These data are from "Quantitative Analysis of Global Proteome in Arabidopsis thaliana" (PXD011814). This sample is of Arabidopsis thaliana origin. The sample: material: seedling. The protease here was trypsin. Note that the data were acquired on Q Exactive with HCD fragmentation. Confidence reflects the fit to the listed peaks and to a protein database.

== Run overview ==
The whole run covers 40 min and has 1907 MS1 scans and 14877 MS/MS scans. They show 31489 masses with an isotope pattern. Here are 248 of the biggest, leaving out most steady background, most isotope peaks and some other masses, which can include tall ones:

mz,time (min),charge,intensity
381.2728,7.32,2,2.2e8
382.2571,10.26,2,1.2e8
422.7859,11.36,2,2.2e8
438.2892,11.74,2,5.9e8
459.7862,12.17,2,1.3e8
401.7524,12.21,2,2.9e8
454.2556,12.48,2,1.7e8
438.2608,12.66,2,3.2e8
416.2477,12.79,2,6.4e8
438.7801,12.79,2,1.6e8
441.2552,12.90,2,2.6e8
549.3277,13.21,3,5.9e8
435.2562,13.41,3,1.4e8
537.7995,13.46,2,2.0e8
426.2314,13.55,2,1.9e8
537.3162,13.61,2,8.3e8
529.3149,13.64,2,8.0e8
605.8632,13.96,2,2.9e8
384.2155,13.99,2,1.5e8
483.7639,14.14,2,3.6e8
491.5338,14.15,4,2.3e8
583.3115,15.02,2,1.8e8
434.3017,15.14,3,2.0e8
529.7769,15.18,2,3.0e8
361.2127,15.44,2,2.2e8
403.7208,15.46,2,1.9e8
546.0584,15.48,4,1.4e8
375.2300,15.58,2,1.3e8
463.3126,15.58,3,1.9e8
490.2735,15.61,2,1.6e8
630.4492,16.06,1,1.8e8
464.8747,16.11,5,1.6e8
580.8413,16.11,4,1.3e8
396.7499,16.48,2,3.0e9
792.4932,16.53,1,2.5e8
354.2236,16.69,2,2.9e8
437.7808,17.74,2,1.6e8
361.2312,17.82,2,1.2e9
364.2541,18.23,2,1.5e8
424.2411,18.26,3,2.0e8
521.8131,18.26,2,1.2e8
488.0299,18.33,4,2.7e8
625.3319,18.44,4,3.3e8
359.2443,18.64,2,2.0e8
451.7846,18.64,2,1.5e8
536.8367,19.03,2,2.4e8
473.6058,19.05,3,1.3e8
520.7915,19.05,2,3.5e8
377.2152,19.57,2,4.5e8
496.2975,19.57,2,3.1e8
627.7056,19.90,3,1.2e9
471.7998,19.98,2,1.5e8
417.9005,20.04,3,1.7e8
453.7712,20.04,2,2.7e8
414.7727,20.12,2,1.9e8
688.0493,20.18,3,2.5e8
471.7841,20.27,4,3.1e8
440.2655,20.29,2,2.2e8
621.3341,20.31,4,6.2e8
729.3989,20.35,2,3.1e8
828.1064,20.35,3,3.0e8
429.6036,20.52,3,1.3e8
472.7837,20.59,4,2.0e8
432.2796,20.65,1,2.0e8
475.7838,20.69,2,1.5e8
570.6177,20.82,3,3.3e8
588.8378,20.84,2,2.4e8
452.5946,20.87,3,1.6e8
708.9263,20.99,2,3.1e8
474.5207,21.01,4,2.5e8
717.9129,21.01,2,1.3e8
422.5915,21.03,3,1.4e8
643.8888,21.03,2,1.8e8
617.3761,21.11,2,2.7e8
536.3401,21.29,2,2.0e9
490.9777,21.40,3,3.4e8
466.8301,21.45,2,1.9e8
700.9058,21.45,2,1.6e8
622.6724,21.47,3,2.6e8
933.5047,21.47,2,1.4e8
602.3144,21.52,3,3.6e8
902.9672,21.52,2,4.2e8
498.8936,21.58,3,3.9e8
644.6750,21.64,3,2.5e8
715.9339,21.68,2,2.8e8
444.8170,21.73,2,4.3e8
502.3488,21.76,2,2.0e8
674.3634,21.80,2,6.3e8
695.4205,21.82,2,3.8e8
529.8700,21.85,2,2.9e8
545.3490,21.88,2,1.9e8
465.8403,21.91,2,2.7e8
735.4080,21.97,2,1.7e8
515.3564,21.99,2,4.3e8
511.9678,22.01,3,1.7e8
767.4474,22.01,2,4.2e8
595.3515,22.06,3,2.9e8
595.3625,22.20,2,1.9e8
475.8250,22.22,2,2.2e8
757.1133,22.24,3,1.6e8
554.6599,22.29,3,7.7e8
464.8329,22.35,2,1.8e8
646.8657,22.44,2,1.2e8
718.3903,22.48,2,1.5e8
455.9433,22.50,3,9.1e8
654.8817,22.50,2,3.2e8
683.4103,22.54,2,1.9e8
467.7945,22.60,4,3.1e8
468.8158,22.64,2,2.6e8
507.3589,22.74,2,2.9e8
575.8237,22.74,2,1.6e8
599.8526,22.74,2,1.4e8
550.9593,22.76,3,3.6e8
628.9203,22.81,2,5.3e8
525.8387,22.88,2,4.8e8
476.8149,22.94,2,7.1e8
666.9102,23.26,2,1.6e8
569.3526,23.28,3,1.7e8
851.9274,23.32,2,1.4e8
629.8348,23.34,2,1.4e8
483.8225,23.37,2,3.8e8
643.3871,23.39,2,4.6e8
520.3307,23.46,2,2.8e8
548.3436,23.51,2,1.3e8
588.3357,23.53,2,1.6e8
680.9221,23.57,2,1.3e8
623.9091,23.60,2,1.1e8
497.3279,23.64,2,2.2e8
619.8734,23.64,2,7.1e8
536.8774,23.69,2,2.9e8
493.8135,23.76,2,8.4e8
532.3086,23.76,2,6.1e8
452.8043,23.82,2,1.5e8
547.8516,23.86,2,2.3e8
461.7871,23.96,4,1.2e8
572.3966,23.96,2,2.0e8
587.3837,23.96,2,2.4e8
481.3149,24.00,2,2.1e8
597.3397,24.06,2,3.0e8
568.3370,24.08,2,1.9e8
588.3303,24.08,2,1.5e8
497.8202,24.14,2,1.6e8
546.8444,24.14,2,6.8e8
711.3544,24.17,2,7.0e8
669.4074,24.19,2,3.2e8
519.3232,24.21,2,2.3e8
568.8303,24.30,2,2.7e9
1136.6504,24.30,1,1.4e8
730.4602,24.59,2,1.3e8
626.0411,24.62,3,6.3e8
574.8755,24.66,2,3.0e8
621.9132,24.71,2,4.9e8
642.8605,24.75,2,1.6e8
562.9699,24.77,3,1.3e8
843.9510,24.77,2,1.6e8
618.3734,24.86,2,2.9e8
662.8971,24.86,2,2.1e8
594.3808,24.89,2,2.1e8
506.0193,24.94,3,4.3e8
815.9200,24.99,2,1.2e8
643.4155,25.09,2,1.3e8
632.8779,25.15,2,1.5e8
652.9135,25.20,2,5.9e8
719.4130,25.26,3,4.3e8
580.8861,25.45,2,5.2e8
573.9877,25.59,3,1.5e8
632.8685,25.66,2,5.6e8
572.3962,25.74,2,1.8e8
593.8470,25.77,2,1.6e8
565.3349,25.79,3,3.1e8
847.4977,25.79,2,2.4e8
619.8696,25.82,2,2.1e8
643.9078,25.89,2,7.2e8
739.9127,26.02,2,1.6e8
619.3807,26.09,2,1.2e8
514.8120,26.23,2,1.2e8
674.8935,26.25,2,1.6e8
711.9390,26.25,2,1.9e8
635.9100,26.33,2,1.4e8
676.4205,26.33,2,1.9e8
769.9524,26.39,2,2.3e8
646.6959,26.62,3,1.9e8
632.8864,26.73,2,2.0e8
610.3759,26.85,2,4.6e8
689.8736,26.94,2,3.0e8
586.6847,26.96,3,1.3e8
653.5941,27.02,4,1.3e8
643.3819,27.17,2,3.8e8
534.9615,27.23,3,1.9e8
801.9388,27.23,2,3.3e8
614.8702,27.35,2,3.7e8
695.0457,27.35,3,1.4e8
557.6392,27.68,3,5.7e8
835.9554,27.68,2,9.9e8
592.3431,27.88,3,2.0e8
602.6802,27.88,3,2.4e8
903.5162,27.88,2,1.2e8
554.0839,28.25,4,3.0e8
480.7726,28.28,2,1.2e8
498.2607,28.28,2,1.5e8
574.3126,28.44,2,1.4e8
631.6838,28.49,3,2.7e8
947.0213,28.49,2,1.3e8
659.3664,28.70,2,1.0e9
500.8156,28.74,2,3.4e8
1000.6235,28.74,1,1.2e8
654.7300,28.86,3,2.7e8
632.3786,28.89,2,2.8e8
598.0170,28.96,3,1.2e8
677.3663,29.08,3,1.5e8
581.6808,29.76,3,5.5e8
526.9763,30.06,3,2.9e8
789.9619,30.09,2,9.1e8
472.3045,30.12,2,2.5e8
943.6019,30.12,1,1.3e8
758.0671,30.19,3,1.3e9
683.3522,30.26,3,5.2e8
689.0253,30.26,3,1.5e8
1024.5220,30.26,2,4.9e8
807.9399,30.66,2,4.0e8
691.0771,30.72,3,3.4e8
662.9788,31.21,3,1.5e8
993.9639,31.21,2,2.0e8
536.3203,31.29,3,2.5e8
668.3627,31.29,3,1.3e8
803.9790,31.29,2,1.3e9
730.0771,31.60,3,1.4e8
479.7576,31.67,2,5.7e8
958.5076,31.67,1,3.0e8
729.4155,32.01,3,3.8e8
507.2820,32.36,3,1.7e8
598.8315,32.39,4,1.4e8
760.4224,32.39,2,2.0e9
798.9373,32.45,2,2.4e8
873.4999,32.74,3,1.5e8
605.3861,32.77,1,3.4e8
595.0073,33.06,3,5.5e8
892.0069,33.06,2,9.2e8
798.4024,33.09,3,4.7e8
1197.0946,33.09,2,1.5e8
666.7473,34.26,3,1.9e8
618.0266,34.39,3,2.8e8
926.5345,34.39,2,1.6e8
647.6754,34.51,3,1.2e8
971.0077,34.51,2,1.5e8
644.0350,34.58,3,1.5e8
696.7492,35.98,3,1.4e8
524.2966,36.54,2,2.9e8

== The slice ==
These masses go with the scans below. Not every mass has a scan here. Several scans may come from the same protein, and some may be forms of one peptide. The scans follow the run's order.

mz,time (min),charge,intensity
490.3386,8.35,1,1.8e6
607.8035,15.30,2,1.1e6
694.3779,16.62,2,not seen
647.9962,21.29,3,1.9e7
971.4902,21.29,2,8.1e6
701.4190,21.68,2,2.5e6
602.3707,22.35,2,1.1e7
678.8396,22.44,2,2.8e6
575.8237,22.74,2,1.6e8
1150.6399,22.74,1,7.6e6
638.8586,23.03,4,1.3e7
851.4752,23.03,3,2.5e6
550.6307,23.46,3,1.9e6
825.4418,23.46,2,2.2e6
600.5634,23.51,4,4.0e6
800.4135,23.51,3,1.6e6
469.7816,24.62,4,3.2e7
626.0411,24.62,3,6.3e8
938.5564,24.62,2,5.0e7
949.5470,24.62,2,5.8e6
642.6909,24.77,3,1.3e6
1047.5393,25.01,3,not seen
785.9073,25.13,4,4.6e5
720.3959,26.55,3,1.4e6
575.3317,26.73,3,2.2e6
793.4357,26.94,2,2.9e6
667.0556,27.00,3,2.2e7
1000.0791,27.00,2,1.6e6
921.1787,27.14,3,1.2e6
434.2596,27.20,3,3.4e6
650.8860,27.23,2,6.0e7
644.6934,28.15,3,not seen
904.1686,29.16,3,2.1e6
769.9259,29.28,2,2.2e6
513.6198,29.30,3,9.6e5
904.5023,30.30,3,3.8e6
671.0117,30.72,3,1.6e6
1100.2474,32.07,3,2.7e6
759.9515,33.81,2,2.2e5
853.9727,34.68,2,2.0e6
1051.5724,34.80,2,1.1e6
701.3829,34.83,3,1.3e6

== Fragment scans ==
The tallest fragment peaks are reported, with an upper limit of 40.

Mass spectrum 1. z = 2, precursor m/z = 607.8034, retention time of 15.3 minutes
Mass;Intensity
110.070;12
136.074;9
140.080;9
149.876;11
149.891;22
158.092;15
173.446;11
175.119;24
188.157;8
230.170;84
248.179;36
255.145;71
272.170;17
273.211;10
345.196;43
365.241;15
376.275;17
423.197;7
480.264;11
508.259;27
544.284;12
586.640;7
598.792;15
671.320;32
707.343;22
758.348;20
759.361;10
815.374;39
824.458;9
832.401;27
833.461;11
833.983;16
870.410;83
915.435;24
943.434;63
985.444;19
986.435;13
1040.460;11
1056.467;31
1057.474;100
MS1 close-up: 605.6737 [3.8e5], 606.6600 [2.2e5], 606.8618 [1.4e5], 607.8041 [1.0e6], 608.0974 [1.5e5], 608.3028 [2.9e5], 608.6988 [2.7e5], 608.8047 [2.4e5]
Peak labels: 230.170 = whole tag, 870.410 = y7, 255.145 = y2-NH3, 943.434 = b6, 345.196 = b1, 815.374 = b5, 671.320 = b3, 508.259 = b2, 915.435 = a6, 175.119 = y1, 707.343 = y6, 758.348 = b4, 272.170 = y2, 598.792 = p-H2O++, 158.092 = y1-NH3, 544.284 = y5, 480.264 = a2, 136.074 = imm(Y)
Putative IDs:
* [TMT6plex]-DYYSGQPR [99%]

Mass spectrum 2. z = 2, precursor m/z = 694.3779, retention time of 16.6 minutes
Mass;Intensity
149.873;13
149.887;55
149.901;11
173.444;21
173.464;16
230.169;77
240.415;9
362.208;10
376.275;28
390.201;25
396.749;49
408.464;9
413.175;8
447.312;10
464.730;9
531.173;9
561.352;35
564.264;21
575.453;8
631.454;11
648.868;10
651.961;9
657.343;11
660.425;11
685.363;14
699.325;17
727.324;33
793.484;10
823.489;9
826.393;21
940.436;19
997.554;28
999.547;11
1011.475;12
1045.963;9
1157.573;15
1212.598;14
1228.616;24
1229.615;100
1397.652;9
Peak labels: 230.169 = whole tag, 561.352 = y3, 727.324 = b4, 997.554 = y7, 376.275 = y1, 390.201 = b1, 564.264 = b3, 826.393 = b5, 940.436 = b6, 685.363 = p-NH3++, 1011.475 = b7, 660.425 = y4, 362.208 = a1, 447.312 = y2, 823.489 = y5
Putative IDs:
* [TMT6plex]-C[Carbamidomethyl]SSYVNAK[TMT6plex] selected as M+1 [99%]

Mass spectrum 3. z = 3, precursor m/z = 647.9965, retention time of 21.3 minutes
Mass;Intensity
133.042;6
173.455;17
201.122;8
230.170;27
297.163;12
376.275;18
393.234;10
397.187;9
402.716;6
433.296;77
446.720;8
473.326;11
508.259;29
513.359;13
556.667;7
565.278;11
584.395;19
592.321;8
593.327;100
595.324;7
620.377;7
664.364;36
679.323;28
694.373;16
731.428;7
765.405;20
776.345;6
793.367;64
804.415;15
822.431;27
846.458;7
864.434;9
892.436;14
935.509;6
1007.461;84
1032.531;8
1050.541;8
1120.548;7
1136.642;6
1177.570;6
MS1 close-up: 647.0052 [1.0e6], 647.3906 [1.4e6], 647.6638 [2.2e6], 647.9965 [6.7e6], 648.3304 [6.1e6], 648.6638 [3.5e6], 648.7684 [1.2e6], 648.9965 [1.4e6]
Peak labels: 593.327 = y3, 1007.461 = b7, 433.296 = y2, 793.367 = b5, 664.364 = y4, 508.259 = b2, 679.323 = b4, 822.431 = y6, 230.170 = whole tag, 765.405 = y5, 376.275 = y1, 804.415 = y6-H2O, 892.436 = b6, 297.163 = y3++, 565.278 = b3, 393.234 = b1, 864.434 = a6, 1032.531 = y8-H2O, 1050.541 = y8, 1120.548 = b8, 776.345 = b5-NH3, 133.042 = imm(C(cam)), 935.509 = y7, 402.716 = y6-H2O++, 1177.570 = b9
Putative IDs:
* [TMT6plex]-YN[Deamidated]GNNVDLGTAC[Carbamidomethyl]GK[TMT6plex] [99%]

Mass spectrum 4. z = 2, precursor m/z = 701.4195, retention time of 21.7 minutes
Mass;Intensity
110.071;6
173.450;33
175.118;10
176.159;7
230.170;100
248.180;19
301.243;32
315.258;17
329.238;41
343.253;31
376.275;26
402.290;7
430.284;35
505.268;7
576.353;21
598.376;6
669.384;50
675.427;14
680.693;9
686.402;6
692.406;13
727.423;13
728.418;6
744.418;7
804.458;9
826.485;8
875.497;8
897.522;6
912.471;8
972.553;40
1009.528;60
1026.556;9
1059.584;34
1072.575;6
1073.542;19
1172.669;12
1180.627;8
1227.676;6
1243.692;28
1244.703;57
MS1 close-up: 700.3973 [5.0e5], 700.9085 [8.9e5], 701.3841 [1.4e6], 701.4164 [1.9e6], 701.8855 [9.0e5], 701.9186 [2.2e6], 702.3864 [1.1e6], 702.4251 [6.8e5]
Peak labels: 230.170 = whole tag, 972.553 = y7, 430.284 = b2, 1059.584 = y8, 343.253 = b1, 376.275 = y1, 576.353 = y3, 315.258 = a1, 675.427 = y4, 727.423 = b5, 692.406 = p-H2O++, 1026.556 = b8, 804.458 = y5, 826.485 = b6, 875.497 = y6, 402.290 = a2, 897.522 = b7, 598.376 = b4
Putative IDs:
* [TMT6plex]-LSPAEVAEK[TMT6plex] [99%]

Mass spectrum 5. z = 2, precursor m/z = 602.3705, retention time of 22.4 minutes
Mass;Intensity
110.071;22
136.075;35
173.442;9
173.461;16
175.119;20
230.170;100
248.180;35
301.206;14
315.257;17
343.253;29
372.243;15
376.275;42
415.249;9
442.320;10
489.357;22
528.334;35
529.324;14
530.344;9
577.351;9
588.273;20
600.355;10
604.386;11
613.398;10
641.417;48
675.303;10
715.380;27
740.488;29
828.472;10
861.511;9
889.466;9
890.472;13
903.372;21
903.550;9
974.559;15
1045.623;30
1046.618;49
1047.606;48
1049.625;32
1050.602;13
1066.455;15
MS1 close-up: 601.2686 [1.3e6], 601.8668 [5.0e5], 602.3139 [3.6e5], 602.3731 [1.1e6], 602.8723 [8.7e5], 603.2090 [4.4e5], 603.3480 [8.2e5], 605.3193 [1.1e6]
Peak labels: 230.170 = whole tag, 376.275 = y1, 715.380 = b5, 489.357 = y2, 372.243 = b2, 301.206 = b1, 604.386 = y3, 600.355 = b4, 828.472 = b6
Putative IDs:
* [TMT6plex]-AAIDDLK[TMT6plex] [50%]
* [TMT6plex]-AALDDLK[TMT6plex] [50%]
I/L variants: identical fragment masses.

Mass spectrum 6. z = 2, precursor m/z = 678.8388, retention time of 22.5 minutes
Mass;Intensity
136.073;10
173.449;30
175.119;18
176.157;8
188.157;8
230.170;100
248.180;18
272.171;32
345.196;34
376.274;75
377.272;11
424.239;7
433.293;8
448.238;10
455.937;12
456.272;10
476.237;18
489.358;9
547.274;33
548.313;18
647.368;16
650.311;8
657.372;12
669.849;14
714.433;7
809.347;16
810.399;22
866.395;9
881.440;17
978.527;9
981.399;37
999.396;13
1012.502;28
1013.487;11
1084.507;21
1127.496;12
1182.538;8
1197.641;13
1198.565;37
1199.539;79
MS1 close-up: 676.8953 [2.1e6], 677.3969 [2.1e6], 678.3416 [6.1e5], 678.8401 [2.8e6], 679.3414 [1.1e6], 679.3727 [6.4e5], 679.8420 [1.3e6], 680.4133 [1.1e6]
Peak labels: 230.170 = whole tag, 376.274 = y1, 981.399 = b7, 345.196 = b1, 547.274 = b3, 810.399 = y5, 476.237 = b2, 881.440 = y6, 809.347 = b5, 448.238 = a2
Putative IDs:
* [TMT6plex]-DMAMMGDK[TMT6plex] [98%]

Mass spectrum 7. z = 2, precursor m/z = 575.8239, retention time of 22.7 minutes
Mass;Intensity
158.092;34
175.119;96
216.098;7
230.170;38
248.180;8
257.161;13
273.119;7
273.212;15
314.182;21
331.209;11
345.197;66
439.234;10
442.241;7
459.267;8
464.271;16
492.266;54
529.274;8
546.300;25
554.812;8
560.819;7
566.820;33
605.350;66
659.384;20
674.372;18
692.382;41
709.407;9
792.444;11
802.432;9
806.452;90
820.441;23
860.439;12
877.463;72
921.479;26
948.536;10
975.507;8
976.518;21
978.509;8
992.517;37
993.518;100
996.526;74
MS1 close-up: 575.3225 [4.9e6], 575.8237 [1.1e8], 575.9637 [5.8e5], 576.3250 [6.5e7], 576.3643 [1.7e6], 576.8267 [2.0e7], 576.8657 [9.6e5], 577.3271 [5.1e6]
Peak labels: 175.119 = y1, 806.452 = y7, 877.463 = b6, 345.197 = b1, 605.350 = b3, 492.266 = b2, 692.382 = b4, 230.170 = whole tag, 158.092 = y1-NH3, 566.820 = p-H2O++, 546.300 = y5, 820.441 = b5, 314.182 = y3-NH3, 659.384 = y6, 674.372 = b4-H2O, 464.271 = a2, 257.161 = y2-NH3, 860.439 = b6-NH3, 792.444 = a5, 331.209 = y3, 802.432 = b5-H2O, 459.267 = y4, 529.274 = y5-NH3, 216.098 = int. SQ, 273.119 = int. SQG, 442.241 = y4-NH3
Putative IDs:
* [TMT6plex]-DFLSQGVR [99%]

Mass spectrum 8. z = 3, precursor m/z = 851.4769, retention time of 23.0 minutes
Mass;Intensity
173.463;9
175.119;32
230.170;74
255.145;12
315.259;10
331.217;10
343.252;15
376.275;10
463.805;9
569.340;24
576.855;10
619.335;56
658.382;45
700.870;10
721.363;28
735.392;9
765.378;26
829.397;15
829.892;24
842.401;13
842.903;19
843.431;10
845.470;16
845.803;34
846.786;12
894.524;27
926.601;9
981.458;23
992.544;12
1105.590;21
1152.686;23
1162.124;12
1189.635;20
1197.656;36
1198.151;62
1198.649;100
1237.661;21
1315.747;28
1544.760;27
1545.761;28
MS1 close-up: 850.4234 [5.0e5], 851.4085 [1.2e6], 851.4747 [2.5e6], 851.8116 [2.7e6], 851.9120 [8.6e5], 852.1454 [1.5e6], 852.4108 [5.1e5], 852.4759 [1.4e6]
Peak labels: 230.170 = whole tag, 619.335 = b6++, 658.382 = y9++, 845.803 = p-NH3+++, 175.119 = y1, 1315.747 = y9, 894.524 = y11++, 765.378 = b4, 569.340 = y5, 1152.686 = y8, 1237.661 = b6, 1105.590 = y14++, 1189.635 = b14++, 845.470 = p-H2O+++, 343.252 = b1, 992.544 = b10++, 315.259 = a1, 700.870 = b7++, 576.855 = y8++, 463.805 = y6++, 926.601 = y6
Putative IDs:
* [TMT6plex]-LFC[Carbamidomethyl]DK[TMT6plex]DYPEK[TMT6plex]PPTVR [99%]

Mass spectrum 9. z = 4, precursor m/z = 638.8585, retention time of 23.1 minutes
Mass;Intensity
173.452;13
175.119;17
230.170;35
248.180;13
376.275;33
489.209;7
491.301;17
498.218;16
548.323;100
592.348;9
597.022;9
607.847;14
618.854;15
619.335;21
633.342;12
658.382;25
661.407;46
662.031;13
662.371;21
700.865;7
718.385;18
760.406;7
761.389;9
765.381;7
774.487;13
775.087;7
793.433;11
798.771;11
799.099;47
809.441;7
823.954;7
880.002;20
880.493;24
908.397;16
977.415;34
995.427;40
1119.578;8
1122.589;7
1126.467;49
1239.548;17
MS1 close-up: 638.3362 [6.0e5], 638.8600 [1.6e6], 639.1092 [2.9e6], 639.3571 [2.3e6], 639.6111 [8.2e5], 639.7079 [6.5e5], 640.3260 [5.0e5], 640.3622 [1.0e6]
The same neutral mass as scan 8, at another charge and at about the same time. The peaks in common include scan 8's b4, b6++, b7++, y1 and y9++.
Peak labels: 230.170 = whole tag, 658.382 = y9++, 619.335 = b6++, 662.371 = b10+++ isotope, 175.119 = y1, 662.031 = b10+++, 793.433 = b14+++, 765.381 = b4, 760.406 = b13+++, 700.865 = b7++
Putative IDs:
* [TMT6plex]-LFC[Carbamidomethyl]DK[TMT6plex]DYPEK[TMT6plex]PPTVR [90%]

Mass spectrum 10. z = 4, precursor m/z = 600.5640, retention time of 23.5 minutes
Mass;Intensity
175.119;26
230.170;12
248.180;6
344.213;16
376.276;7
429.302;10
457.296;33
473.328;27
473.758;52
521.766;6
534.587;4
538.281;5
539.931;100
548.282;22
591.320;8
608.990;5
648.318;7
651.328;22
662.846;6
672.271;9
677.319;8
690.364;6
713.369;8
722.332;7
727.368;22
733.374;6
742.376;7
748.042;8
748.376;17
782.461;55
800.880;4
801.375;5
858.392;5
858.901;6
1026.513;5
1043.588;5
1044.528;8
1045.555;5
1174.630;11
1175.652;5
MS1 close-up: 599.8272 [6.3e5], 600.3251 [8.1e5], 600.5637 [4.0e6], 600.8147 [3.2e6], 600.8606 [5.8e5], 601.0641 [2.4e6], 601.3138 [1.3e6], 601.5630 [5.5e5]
Peak labels: 539.931 = y12+++, 782.461 = b5, 473.758 = y7++, 457.296 = b2, 175.119 = y1, 727.368 = b10++, 548.282 = y4, 651.328 = y10++, 344.213 = b1, 230.170 = whole tag, 429.302 = a2, 677.319 = y5, 742.376 = b16+++, 648.318 = y15+++, 858.901 = y13-NH3++ isotope, 662.846 = b9++, 538.281 = y8++, 801.375 = y12-NH3++ isotope, 858.392 = y13-NH3++, 800.880 = y12-NH3++
Putative IDs:
* [TMT6plex]-NIPLDC[Carbamidomethyl]RPEELREPFER [99%]

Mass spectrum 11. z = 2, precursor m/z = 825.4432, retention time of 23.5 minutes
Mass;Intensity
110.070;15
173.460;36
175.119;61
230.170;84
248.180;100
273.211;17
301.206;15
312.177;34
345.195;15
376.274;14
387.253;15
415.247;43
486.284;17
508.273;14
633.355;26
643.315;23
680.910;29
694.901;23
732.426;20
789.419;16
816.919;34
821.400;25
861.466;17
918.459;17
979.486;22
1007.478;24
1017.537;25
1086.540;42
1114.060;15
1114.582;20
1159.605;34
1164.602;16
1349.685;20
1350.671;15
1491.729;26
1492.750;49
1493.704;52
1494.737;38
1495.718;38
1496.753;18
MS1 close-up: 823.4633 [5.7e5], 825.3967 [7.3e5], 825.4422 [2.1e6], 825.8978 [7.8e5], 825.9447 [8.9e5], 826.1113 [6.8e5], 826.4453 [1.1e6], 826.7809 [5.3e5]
Peak labels: 230.170 = whole tag, 175.119 = y1, 415.247 = b2, 816.919 = p-NH3++, 633.355 = b4, 1017.537 = y10, 732.426 = b5, 1349.685 = y13, 918.459 = y9, 486.284 = b3, 273.211 = a1, 861.466 = b6, 789.419 = y8, 1164.602 = y11, 387.253 = a2, 301.206 = b1
Putative IDs:
* [TMT6plex]-ANAFVETAAGSVQR [99%]

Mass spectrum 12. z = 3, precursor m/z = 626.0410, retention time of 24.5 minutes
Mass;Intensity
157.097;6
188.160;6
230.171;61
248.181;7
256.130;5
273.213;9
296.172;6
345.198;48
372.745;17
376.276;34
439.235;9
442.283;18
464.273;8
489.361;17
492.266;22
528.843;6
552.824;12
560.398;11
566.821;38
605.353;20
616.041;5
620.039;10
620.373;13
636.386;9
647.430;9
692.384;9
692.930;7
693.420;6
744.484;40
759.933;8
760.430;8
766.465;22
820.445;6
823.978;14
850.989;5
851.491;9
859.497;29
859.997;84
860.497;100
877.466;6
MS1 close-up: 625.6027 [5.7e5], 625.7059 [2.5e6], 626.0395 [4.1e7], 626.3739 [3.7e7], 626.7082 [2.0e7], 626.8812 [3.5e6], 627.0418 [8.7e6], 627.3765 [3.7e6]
Against scan 7, this peptide measures about 725.47 Da heavier. Shared peaks include that scan's b1, b2, b3, b4, b5 and b6.
Peak labels: 230.171 = whole tag, 345.198 = b1, 744.484 = y5, 566.821 = b8++, 376.276 = y1, 766.465 = y12++, 492.266 = b2, 605.353 = b3, 442.283 = y6-NH3++, 489.361 = y2, 372.745 = y5++, 620.373 = p-H2O+++ isotope, 560.398 = y3, 620.039 = p-H2O+++, 647.430 = y4, 692.384 = b4, 636.386 = y10++, 464.273 = a2, 692.930 = y11++, 157.097 = int. GV, 528.843 = y8++, 820.445 = b5, 877.466 = b6, 256.130 = int. PSA
Putative IDs:
* [TMT6plex]-DFLSQGVRPSALK[TMT6plex] [99%]

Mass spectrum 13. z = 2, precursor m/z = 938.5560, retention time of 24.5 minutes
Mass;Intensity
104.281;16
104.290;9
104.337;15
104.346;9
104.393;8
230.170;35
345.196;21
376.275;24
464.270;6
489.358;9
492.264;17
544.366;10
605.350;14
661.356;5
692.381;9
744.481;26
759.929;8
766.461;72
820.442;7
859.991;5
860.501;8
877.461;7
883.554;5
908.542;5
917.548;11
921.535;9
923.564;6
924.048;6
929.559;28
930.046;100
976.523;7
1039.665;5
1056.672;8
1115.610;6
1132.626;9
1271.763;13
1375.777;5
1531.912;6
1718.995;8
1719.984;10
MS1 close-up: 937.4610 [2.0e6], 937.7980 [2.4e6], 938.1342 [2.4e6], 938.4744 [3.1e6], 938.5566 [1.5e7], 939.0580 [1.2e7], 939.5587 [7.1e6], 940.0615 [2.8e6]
Same neutral mass as scan 12, at another charge and at about the same time. Shared peaks include that scan's b3, b4, b5, b6, y1, y2, y5 and y12++.
Peak labels: 930.046 = p-NH3++, 766.461 = y12++, 230.170 = whole tag, 929.559 = p-H2O++, 744.481 = y5, 376.275 = y1, 345.196 = b1, 492.264 = b2, 605.350 = b3, 1271.763 = y10, 1132.626 = b8, 692.381 = b4, 489.358 = y2, 1056.672 = y8, 976.523 = b7, 877.461 = b6, 820.442 = b5, 1115.610 = b8-NH3, 464.270 = a2, 1531.912 = y12, 883.554 = y6-NH3
Putative IDs:
* [TMT6plex]-DFLSQGVRPSALK[TMT6plex] [99%]

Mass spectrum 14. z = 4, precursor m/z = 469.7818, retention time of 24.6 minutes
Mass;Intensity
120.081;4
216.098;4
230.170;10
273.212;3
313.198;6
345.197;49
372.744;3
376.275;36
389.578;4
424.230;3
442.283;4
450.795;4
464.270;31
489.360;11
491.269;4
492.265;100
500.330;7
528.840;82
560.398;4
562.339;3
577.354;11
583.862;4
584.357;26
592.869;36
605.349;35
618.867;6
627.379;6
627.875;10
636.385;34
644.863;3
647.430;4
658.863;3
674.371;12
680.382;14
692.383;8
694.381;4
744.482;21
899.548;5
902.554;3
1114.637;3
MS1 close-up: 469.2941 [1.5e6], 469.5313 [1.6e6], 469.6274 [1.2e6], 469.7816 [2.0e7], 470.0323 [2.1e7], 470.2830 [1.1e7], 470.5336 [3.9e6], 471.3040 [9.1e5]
The same neutral mass as scan 13, in a different charge state and at about the same time. Recurring here: scan 13's b1, b2, b3, b4, y1, y2 and y5.
Peak labels: 492.265 = b2, 528.840 = y8++, 345.197 = b1, 376.275 = y1, 592.869 = y9++, 605.349 = b3, 636.385 = y10++, 464.270 = a2, 584.357 = y9-NH3++, 744.482 = y5, 674.371 = b4-H2O, 489.360 = y2, 577.354 = a3, 627.875 = y10-NH3++, 230.170 = whole tag, 692.383 = b4, 500.330 = y7++, 627.379 = y10-H2O++, 313.198 = int. GVR, 120.081 = imm(F), 560.398 = y3, 442.283 = y6-NH3++, 216.098 = int. SQ, 583.862 = y9-H2O++, 694.381 = b11++, 647.430 = y4, 450.795 = y6++, 658.863 = b10++, 372.744 = y5++
Putative IDs:
* [TMT6plex]-DFLSQGVRPSALK[TMT6plex] [99%]

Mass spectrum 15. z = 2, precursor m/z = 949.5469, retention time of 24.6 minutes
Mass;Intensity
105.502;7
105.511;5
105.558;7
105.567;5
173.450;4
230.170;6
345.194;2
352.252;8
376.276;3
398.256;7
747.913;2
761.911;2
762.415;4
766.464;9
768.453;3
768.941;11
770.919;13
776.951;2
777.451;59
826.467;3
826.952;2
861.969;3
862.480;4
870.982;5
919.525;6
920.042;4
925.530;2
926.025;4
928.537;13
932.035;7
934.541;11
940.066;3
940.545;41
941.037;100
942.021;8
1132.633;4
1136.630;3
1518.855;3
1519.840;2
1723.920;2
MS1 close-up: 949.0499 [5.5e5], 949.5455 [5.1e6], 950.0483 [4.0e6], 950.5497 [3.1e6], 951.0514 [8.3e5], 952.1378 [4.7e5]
Peak labels: no assignments
Putative IDs: no peptide assigned

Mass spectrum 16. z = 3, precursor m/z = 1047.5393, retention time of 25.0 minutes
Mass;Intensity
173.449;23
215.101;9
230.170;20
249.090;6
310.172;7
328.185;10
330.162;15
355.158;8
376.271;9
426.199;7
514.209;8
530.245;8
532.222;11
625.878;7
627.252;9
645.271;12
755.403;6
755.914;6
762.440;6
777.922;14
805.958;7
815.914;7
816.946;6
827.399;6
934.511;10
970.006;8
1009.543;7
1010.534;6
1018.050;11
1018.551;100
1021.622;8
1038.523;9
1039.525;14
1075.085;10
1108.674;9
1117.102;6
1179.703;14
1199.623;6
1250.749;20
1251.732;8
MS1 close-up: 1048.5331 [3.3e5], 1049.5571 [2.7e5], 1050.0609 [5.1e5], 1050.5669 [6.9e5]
Peak labels: 1018.551 = y17++, 230.170 = whole tag, 1250.749 = y8, 330.162 = int. TLD, 1179.703 = y7, 645.271 = b6, 934.511 = y15++, 328.185 = b3, 1075.085 = y18++, 1108.674 = y6, 627.252 = b6-H2O, 215.101 = b2, 376.271 = y1, 530.245 = b5, 355.158 = int. PAGE, 1021.622 = y5, 310.172 = b3-H2O, 805.958 = y12++, 426.199 = int. PAGEA, 1009.543 = y17-H2O++, 625.878 = y8++, 249.090 = int. TM[Oxidation], 762.440 = y11++
Putative IDs:
* [Acetyl]-ATLDSDVTM[Oxidation]IPAGEASSSVAASSSNK[TMT6plex]K[TMT6plex] [99%]

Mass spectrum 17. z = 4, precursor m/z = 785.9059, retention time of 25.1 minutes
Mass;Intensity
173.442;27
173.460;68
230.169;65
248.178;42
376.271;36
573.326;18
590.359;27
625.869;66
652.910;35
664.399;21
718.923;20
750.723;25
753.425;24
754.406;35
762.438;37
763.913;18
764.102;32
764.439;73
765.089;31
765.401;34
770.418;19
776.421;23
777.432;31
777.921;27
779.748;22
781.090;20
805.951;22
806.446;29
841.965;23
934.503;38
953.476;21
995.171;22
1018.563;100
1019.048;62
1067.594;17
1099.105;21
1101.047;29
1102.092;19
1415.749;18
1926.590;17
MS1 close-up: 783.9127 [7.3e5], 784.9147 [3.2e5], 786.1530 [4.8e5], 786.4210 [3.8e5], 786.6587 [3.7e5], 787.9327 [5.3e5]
The same neutral mass as scan 16, in a different charge state and at about the same time. The peaks in common include that scan's y1, y8++, y11++, y12++, y15++ and y17++.
Peak labels: 1018.563 = y17++, 625.869 = y8++, 230.169 = whole tag, 934.503 = y15++, 762.438 = y11++, 376.271 = y1, 806.446 = y12++ isotope, 590.359 = y7++, 753.425 = y11-H2O++, 805.951 = y12++, 718.923 = y10++
Putative IDs:
* [Acetyl]-ATLDSDVTM[Oxidation]IPAGEASSSVAASSSNK[TMT6plex]K[TMT6plex] [90%]

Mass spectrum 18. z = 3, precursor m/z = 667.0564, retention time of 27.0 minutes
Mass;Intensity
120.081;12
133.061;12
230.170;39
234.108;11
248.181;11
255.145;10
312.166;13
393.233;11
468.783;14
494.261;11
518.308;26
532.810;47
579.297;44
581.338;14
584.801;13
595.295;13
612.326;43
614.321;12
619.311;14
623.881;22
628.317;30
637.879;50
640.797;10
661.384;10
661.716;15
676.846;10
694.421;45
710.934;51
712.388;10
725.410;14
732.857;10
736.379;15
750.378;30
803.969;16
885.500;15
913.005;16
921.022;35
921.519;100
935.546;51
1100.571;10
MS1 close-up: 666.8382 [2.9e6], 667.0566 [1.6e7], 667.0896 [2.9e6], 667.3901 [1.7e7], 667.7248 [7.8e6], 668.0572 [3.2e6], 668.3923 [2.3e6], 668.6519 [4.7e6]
Peak labels: 935.546 = y8, 710.934 = y10++, 637.879 = b7++, 532.810 = b5++, 694.421 = b8++, 579.297 = b3, 612.326 = y5, 230.170 = whole tag, 803.969 = y12++, 661.716 = p-NH3+++ isotope, 581.338 = b6++, 468.783 = b4++, 725.410 = y6, 312.166 = y3-NH3, 595.295 = y5-NH3, 393.233 = b1, 255.145 = y2-NH3, 661.384 = p-NH3+++
Putative IDs:
* [TMT6plex]-YADK[TMT6plex]QPIIPWGPR [99%]

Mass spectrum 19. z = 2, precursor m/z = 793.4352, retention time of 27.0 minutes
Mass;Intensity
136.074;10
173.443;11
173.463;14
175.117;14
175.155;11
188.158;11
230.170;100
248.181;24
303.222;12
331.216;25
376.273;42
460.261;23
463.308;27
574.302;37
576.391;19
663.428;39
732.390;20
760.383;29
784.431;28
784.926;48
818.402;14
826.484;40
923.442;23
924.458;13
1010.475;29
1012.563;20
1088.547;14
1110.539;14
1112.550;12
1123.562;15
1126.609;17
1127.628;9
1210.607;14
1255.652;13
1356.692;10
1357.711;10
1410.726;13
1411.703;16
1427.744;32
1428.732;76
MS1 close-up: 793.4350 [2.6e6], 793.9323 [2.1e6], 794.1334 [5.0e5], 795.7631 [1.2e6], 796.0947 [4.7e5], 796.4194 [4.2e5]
Peak labels: 230.170 = whole tag, 784.926 = p-NH3++, 376.273 = y1, 826.484 = y5, 663.428 = y4, 574.302 = b3, 760.383 = b4, 1010.475 = b6, 784.431 = p-H2O++, 463.308 = y2, 331.216 = b1, 923.442 = b5, 460.261 = b2, 732.390 = a4, 1012.563 = y6, 576.391 = y3, 1126.609 = y7, 1123.562 = b7, 1210.607 = b8, 1255.652 = y8, 303.222 = a1, 136.074 = imm(Y)
Putative IDs:
* [TMT6plex]-TENWYSLSK[TMT6plex] [99%]

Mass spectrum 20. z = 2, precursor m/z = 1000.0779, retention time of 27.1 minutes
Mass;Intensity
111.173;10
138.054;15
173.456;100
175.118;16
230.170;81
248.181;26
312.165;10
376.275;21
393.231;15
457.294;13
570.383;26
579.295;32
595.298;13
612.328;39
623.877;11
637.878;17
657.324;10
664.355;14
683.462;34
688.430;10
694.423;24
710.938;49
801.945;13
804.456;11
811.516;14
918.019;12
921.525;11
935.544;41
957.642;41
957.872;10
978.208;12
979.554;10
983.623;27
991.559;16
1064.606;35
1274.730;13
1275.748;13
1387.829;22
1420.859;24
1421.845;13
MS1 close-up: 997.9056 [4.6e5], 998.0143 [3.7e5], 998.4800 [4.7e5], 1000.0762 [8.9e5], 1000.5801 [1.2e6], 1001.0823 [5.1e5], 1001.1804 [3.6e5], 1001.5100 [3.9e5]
The same neutral mass as scan 18, at another charge and at about the same time. The peaks in common include scan 18's b1, b3, b7++, b8++, y5, y8 and y10++.
Peak labels: 230.170 = whole tag, 710.938 = y10++, 935.544 = y8, 612.328 = y5, 1064.606 = b5, 579.295 = b3, 694.423 = b8++, 1420.859 = y10, 1387.829 = b8, 637.878 = b7++, 175.118 = y1, 991.559 = p-NH3++, 393.231 = b1, 595.298 = y5-NH3, 1274.730 = b7, 312.165 = y3-NH3
Putative IDs:
* [TMT6plex]-YADK[TMT6plex]QPIIPWGPR [98%]

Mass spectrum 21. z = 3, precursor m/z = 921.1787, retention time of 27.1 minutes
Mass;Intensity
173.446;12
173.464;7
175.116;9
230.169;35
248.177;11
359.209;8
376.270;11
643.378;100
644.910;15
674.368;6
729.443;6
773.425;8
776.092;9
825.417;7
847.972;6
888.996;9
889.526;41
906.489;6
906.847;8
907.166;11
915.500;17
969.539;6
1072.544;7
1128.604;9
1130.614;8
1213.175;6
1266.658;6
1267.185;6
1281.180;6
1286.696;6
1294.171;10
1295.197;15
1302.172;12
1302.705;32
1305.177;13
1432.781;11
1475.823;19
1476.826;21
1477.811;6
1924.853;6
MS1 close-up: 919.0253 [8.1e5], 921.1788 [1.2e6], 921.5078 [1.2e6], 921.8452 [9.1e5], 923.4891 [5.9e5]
Peak labels: 230.169 = whole tag, 915.500 = p-NH3+++, 175.116 = y1, 359.209 = b1, 825.417 = y7, 847.972 = b8++
Putative IDs:
* [TMT6plex]-EK[TMT6plex]NNTEYK[TMT6plex]LETMVGVYR [55%]
* other [45%]

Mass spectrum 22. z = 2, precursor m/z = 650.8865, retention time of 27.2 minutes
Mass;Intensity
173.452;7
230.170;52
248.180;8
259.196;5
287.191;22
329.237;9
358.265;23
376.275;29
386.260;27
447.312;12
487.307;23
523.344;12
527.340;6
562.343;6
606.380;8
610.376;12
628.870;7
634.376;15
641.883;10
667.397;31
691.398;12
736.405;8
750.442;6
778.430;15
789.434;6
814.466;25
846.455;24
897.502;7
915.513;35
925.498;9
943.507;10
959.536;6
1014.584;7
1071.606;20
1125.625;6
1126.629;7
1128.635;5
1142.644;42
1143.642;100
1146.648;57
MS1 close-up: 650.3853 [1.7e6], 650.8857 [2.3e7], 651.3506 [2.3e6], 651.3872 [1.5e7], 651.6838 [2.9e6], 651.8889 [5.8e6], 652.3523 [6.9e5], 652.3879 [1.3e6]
Peak labels: 230.170 = whole tag, 915.513 = y6, 667.397 = y4, 376.275 = y1, 386.260 = b2, 814.466 = y5, 358.265 = a2, 487.307 = b3, 287.191 = b1, 634.376 = b4, 778.430 = b6, 691.398 = b5, 610.376 = y3, 523.344 = y2, 641.883 = p-H2O++, 925.498 = b7, 606.380 = a4, 897.502 = y6-H2O, 1014.584 = y7, 259.196 = a1
Putative IDs:
* [TMT6plex]-GVTFGSFK[TMT6plex] [99%]
Further peaks fit a co-eluting peptide: [TMT6plex]-VPTFDGLEQSSDAK[TMT6plex]/3 at m/z 651.35, with 447.312 = y2, 527.340 = b3, 562.343 = y3, 736.405 = y5, 789.434 = b5, 846.455 = b6, 959.536 = b7

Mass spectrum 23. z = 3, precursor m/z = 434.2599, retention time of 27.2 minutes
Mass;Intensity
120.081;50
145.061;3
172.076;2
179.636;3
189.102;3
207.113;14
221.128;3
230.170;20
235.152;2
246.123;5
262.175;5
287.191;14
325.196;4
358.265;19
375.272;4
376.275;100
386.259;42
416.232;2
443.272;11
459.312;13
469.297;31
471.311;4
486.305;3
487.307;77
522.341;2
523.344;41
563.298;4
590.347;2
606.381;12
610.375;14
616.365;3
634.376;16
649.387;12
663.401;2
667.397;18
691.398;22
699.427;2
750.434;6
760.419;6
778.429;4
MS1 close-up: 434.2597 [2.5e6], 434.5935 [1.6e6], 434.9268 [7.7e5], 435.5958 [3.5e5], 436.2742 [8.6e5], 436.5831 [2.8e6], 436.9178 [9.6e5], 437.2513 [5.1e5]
The same neutral mass as scan 22, in a different charge state and at about the same time. Shared peaks include that scan's b3, b4, b5, b6, y1, y2, y3 and y4.
Peak labels: 376.275 = y1, 487.307 = b3, 120.081 = imm(F), 386.259 = b2, 523.344 = y2, 469.297 = b3-H2O, 691.398 = b5, 230.170 = whole tag, 358.265 = a2, 667.397 = y4, 634.376 = b4, 287.191 = b1, 610.375 = y3, 459.312 = a3, 606.381 = a4, 649.387 = y4-H2O, 760.419 = b6-H2O, 750.434 = a6, 262.175 = y2++, 778.429 = b6, 325.196 = y4-H2O++, 616.365 = b4-H2O, 145.061 = int. GS, 663.401 = a5
Putative IDs:
* [TMT6plex]-GVTFGSFK[TMT6plex] [99%]

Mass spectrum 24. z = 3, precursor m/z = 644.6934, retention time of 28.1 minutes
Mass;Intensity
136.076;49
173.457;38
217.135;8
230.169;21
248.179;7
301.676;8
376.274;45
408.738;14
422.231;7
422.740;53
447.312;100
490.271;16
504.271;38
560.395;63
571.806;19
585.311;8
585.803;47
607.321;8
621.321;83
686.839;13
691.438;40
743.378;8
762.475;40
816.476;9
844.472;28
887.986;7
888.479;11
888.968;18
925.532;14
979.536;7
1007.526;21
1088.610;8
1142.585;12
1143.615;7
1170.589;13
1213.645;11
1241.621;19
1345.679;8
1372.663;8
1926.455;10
Peak labels: 447.312 = y2, 621.321 = b8++, 560.395 = y3, 422.740 = b5++, 136.076 = imm(Y), 585.803 = b7++, 376.274 = y1, 762.475 = y5, 691.438 = y4, 504.271 = b6++, 844.472 = b5, 1007.526 = b6, 230.169 = whole tag, 1241.621 = b8, 925.532 = y6, 686.839 = b9++, 1170.589 = b7, 1213.645 = a8, 816.476 = a5, 743.378 = b10++, 1372.663 = b9, 1088.610 = y7, 301.676 = b3++, 585.311 = b3-NH3, 979.536 = a6
Putative IDs:
* [TMT6plex]-RSEIEYYAMLAK[TMT6plex] [99%]

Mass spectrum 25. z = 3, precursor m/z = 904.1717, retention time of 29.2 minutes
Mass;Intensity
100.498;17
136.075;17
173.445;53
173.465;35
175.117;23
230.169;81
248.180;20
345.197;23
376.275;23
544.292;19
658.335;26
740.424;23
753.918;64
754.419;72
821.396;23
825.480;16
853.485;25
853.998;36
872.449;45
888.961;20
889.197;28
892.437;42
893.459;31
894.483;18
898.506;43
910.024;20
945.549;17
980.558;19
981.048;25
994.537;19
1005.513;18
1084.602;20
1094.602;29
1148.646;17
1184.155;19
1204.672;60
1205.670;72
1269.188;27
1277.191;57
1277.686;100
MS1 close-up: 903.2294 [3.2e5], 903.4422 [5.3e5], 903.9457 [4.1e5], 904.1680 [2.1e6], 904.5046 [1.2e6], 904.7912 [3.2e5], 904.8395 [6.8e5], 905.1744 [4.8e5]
Peak labels: 230.169 = whole tag, 754.419 = b10++ isotope, 1205.670 = y11 isotope, 753.918 = b10++, 1204.672 = y11, 898.506 = p-NH3+++, 892.437 = b6, 658.335 = b4, 853.485 = y14++, 175.117 = y1, 821.396 = b5, 345.197 = b1, 910.024 = y15++, 994.537 = y9, 980.558 = b15++, 544.292 = b3, 1005.513 = b7, 136.075 = imm(Y), 945.549 = y16++
Putative IDs:
* [TMT6plex]-N[Deamidated]AQNYAIGSK[TMT6plex]PLTAALNVYSR [98%]

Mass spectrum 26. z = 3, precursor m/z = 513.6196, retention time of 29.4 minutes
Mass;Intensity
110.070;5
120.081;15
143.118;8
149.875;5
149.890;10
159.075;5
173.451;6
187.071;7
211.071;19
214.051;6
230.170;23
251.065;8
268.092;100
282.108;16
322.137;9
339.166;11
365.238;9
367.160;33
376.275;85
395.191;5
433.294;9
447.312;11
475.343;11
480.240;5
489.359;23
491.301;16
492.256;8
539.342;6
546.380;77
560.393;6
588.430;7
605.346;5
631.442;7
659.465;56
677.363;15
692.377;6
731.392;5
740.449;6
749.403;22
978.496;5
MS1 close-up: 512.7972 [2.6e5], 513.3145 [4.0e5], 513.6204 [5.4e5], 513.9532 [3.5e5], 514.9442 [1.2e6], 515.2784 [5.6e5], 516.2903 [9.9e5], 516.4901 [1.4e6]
Peak labels: 376.275 = y1, 230.170 = whole tag, 749.403 = b5, 491.301 = y2, 120.081 = imm(F), 677.363 = y4, 492.256 = b2, 692.377 = b4, 731.392 = b5-H2O, 605.346 = b3
Putative IDs:
* [TMT6plex]-DFLSGIGEDK[TMT6plex] [99%]

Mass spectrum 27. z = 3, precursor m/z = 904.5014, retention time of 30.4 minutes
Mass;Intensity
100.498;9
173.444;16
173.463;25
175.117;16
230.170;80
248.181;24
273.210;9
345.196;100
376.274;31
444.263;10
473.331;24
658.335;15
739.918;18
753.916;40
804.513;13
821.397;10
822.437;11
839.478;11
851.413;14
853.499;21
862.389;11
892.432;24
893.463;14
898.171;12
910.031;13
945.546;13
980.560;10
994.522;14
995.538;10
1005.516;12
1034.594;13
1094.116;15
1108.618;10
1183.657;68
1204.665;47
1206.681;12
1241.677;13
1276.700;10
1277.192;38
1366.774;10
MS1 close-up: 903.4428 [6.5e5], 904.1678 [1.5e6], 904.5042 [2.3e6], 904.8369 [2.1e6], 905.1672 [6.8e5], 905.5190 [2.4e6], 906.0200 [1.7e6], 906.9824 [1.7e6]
Peak labels: 345.196 = b1, 230.170 = whole tag, 1183.657 = y20++, 1204.665 = y11, 753.916 = b10++, 892.432 = b6, 853.499 = y14++, 175.117 = y1, 1094.116 = b17++, 658.335 = b4, 994.522 = y9, 945.546 = y16++, 910.031 = y15++, 1005.516 = b7, 898.171 = p-H2O+++, 822.437 = y7, 980.560 = b15++, 821.397 = b5
Putative IDs:
* [TMT6plex]-N[Deamidated]AQNYAIGSK[TMT6plex]PLTAALNVYSR selected as M+1 [70%]
* other [30%]

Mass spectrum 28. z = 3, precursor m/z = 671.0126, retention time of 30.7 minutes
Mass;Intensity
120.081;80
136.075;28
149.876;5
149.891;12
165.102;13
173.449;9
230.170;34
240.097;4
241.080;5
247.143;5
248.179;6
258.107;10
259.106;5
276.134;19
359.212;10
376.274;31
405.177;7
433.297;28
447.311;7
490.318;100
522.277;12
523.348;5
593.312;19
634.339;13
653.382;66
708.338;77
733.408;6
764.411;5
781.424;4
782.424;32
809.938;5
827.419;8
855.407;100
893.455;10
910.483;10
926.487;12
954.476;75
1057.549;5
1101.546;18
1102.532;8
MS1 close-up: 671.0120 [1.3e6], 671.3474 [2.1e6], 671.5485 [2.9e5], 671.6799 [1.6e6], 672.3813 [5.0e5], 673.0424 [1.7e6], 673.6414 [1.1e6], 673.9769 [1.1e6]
Peak labels: 855.407 = b5, 490.318 = y3, 120.081 = imm(F), 708.338 = b4, 954.476 = b6, 653.382 = y4, 230.170 = whole tag, 782.424 = y5, 376.274 = y1, 136.075 = imm(Y), 433.297 = y2, 276.134 = int. FQ, 593.312 = b3, 1101.546 = b7, 522.277 = b2, 893.455 = y6-NH3, 910.483 = y6, 359.212 = b1, 258.107 = int. QE, 405.177 = int. FQE, 764.411 = y5-H2O, 247.143 = int. FV, 1057.549 = y7, 240.097 = int. QE-H2O
Putative IDs:
* [TMT6plex]-EYADFVFQEYGGK[TMT6plex] [99%]

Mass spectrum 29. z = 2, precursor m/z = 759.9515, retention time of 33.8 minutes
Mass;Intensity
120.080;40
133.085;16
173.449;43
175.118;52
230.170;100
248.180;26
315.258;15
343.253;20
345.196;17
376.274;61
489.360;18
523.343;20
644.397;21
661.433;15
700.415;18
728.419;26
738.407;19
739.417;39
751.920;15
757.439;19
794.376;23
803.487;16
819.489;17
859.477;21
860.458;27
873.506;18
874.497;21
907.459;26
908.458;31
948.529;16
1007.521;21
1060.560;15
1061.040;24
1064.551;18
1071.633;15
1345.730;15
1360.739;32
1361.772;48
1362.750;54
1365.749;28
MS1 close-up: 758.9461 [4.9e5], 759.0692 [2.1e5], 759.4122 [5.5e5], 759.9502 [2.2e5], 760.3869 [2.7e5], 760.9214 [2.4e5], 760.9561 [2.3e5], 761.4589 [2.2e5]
Peak labels: 230.170 = whole tag, 376.274 = y1, 739.417 = b5-H2O, 757.439 = b5, 700.415 = b4, 345.196 = b1, 819.489 = y5, 948.529 = y6
Putative IDs:
* [TMT6plex]-DLIEGLLC[Carbamidomethyl]K[TMT6plex] [95%]

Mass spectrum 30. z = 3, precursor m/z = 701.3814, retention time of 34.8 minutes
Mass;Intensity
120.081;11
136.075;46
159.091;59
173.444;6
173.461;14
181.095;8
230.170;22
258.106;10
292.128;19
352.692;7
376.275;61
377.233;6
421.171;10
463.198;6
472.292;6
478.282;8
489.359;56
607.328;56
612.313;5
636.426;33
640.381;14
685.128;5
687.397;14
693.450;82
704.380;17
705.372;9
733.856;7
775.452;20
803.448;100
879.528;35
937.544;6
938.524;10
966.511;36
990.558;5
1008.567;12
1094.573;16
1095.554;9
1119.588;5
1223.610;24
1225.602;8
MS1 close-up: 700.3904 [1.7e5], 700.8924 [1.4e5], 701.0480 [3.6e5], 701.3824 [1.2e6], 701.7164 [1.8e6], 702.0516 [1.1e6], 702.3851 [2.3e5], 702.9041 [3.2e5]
Peak labels: 803.448 = b5, 693.450 = y4, 376.275 = y1, 159.091 = imm(W), 489.359 = y2, 607.328 = b3, 136.075 = imm(Y), 966.511 = b6, 879.528 = y5, 636.426 = y3, 1223.610 = b8, 230.170 = whole tag, 775.452 = a5, 292.128 = int. YQ, 704.380 = b4, 1094.573 = b7, 1008.567 = y6, 120.081 = imm(F), 421.171 = int. YQE, 258.106 = int. QE, 478.282 = b2, 990.558 = y6-H2O
Putative IDs:
* [TMT6plex]-FTEPVYQEWGFLK[TMT6plex] [99%]

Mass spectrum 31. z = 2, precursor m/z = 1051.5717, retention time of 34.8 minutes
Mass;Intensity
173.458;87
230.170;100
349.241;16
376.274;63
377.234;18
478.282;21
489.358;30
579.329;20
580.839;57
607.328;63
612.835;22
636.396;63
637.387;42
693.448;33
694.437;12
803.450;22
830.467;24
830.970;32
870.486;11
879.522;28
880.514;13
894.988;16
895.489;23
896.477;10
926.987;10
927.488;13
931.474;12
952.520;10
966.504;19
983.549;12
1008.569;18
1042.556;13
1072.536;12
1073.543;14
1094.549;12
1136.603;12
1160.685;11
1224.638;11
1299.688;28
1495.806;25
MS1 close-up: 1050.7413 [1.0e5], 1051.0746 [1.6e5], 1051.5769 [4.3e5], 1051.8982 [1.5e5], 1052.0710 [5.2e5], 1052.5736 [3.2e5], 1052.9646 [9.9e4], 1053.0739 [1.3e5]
Same neutral mass as scan 30, at another charge and at about the same time. Recurring here: scan 30's b3, b5, b6, y1, y2, y4, y5 and y6.
Peak labels: 230.170 = whole tag, 376.274 = y1, 607.328 = b3, 693.448 = y4, 489.358 = y2, 879.522 = y5, 1299.688 = y8, 1495.806 = y10, 803.450 = b5, 478.282 = b2, 579.329 = a3, 966.504 = b6, 1008.569 = y6, 377.234 = b1, 349.241 = a1, 1042.556 = p-H2O++
Putative IDs:
* [TMT6plex]-FTEPVYQEWGFLK[TMT6plex] [99%]

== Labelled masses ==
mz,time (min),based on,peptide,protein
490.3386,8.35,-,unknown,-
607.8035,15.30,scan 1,[TMT6plex]-DYYSGQPR,SCL30
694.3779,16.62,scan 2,[TMT6plex]-C[Carbamidomethyl]SSYVNAK[TMT6plex] selected as M+1,BGLU23
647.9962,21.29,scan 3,[TMT6plex]-YN[Deamidated]GNNVDLGTAC[Carbamidomethyl]GK[TMT6plex],RPL30B (or a close relative)
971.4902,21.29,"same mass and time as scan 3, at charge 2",[TMT6plex]-YN[Deamidated]GNNVDLGTAC[Carbamidomethyl]GK[TMT6plex],RPL30B (or a close relative)
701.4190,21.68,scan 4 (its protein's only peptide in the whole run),[TMT6plex]-LSPAEVAEK[TMT6plex],At1g55090 (rests on one peptide)
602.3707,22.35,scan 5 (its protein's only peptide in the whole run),[TMT6plex]-AAIDDLK[TMT6plex] (I or L uncertain),PAE12 (rests on one peptide)
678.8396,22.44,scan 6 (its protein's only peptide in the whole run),[TMT6plex]-DMAMMGDK[TMT6plex],FOLB2 (rests on one peptide)
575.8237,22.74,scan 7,[TMT6plex]-DFLSQGVR,BGLU23
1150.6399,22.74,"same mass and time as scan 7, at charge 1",[TMT6plex]-DFLSQGVR,BGLU23
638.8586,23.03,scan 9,[TMT6plex]-LFC[Carbamidomethyl]DK[TMT6plex]DYPEK[TMT6plex]PPTVR,UEV1C (or a close relative)
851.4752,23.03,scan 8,[TMT6plex]-LFC[Carbamidomethyl]DK[TMT6plex]DYPEK[TMT6plex]PPTVR,UEV1C (or a close relative)
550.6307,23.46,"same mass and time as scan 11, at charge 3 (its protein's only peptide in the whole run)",[TMT6plex]-ANAFVETAAGSVQR,NUP214 (rests on one peptide)
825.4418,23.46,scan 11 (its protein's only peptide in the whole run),[TMT6plex]-ANAFVETAAGSVQR,NUP214 (rests on one peptide)
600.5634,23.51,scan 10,[TMT6plex]-NIPLDC[Carbamidomethyl]RPEELREPFER,SCL30
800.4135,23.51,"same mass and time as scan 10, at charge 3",[TMT6plex]-NIPLDC[Carbamidomethyl]RPEELREPFER,SCL30
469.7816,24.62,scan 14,[TMT6plex]-DFLSQGVRPSALK[TMT6plex],BGLU23
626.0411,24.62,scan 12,[TMT6plex]-DFLSQGVRPSALK[TMT6plex],BGLU23
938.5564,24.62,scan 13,[TMT6plex]-DFLSQGVRPSALK[TMT6plex],BGLU23
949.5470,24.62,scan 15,unknown,-
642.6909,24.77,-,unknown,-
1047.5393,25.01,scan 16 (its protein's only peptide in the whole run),[Acetyl]-ATLDSDVTM[Oxidation]IPAGEASSSVAASSSNK[TMT6plex]K[TMT6plex],RBX1A (rests on one peptide)
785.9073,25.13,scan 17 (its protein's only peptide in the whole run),[Acetyl]-ATLDSDVTM[Oxidation]IPAGEASSSVAASSSNK[TMT6plex]K[TMT6plex],RBX1A (rests on one peptide)
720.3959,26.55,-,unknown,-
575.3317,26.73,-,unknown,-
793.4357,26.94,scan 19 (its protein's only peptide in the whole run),[TMT6plex]-TENWYSLSK[TMT6plex],CRL2 (A0A178VVW0) (rests on one peptide)
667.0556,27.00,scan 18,[TMT6plex]-YADK[TMT6plex]QPIIPWGPR,CJD1
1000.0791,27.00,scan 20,[TMT6plex]-YADK[TMT6plex]QPIIPWGPR,CJD1
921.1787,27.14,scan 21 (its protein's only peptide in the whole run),[TMT6plex]-EK[TMT6plex]NNTEYK[TMT6plex]LETMVGVYR (uncertain),"RPS7C, if the peptide is right (rests on one peptide)"
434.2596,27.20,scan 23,[TMT6plex]-GVTFGSFK[TMT6plex],CJD1
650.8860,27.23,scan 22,[TMT6plex]-GVTFGSFK[TMT6plex],CJD1
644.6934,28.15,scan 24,[TMT6plex]-RSEIEYYAMLAK[TMT6plex],RPL30B (or a close relative)
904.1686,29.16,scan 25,[TMT6plex]-N[Deamidated]AQNYAIGSK[TMT6plex]PLTAALNVYSR,BGLU23
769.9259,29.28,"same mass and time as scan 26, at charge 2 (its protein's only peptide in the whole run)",[TMT6plex]-DFLSGIGEDK[TMT6plex],T5M16.14 (rests on one peptide)
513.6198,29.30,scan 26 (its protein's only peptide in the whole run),[TMT6plex]-DFLSGIGEDK[TMT6plex],T5M16.14 (rests on one peptide)
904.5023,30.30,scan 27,[TMT6plex]-N[Deamidated]AQNYAIGSK[TMT6plex]PLTAALNVYSR selected as M+1 (uncertain),"BGLU23, if the peptide is right"
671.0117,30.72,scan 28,[TMT6plex]-EYADFVFQEYGGK[TMT6plex],BGLU23
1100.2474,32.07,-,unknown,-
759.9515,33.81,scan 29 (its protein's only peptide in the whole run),[TMT6plex]-DLIEGLLC[Carbamidomethyl]K[TMT6plex],GRIK1 (or a close relative) (rests on one peptide)
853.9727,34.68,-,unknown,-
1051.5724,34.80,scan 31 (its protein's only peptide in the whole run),[TMT6plex]-FTEPVYQEWGFLK[TMT6plex],LPCAT2 (rests on one peptide)
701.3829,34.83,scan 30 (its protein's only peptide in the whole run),[TMT6plex]-FTEPVYQEWGFLK[TMT6plex],LPCAT2 (rests on one peptide)

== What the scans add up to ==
- Scans 1 and 10: 2 peptides of Serine/arginine-rich SC35-like splicing factor SCL30 (SCL30, Q8L3X8). These scans cover residues 53-69 and 81-88 of its 262 residues.
- Scans 2, 7, 12, 13, 14, 25 and 28: 5 peptides of Beta-glucosidase 23 (BGLU23, Q9SR37). These scans cover residues 182-194, 222-229, 376-396 and 508-520 of its 524 residues. Scan 27 may belong here too.
- Scans 3 and 24: 2 peptides of Large ribosomal subunit protein eL30y (RPL30B, Q8VZ19). These scans cover residues 57-68 and 74-87 of its 112 residues. Each could also come from a close relative.
- Scans 18, 20, 22 and 23: 2 peptides of Protein CHLOROPLAST J-LIKE DOMAIN 1, chloroplastic (CJD1, Q93WG3). These scans cover residues 131-138 and 145-157 of its 294 residues.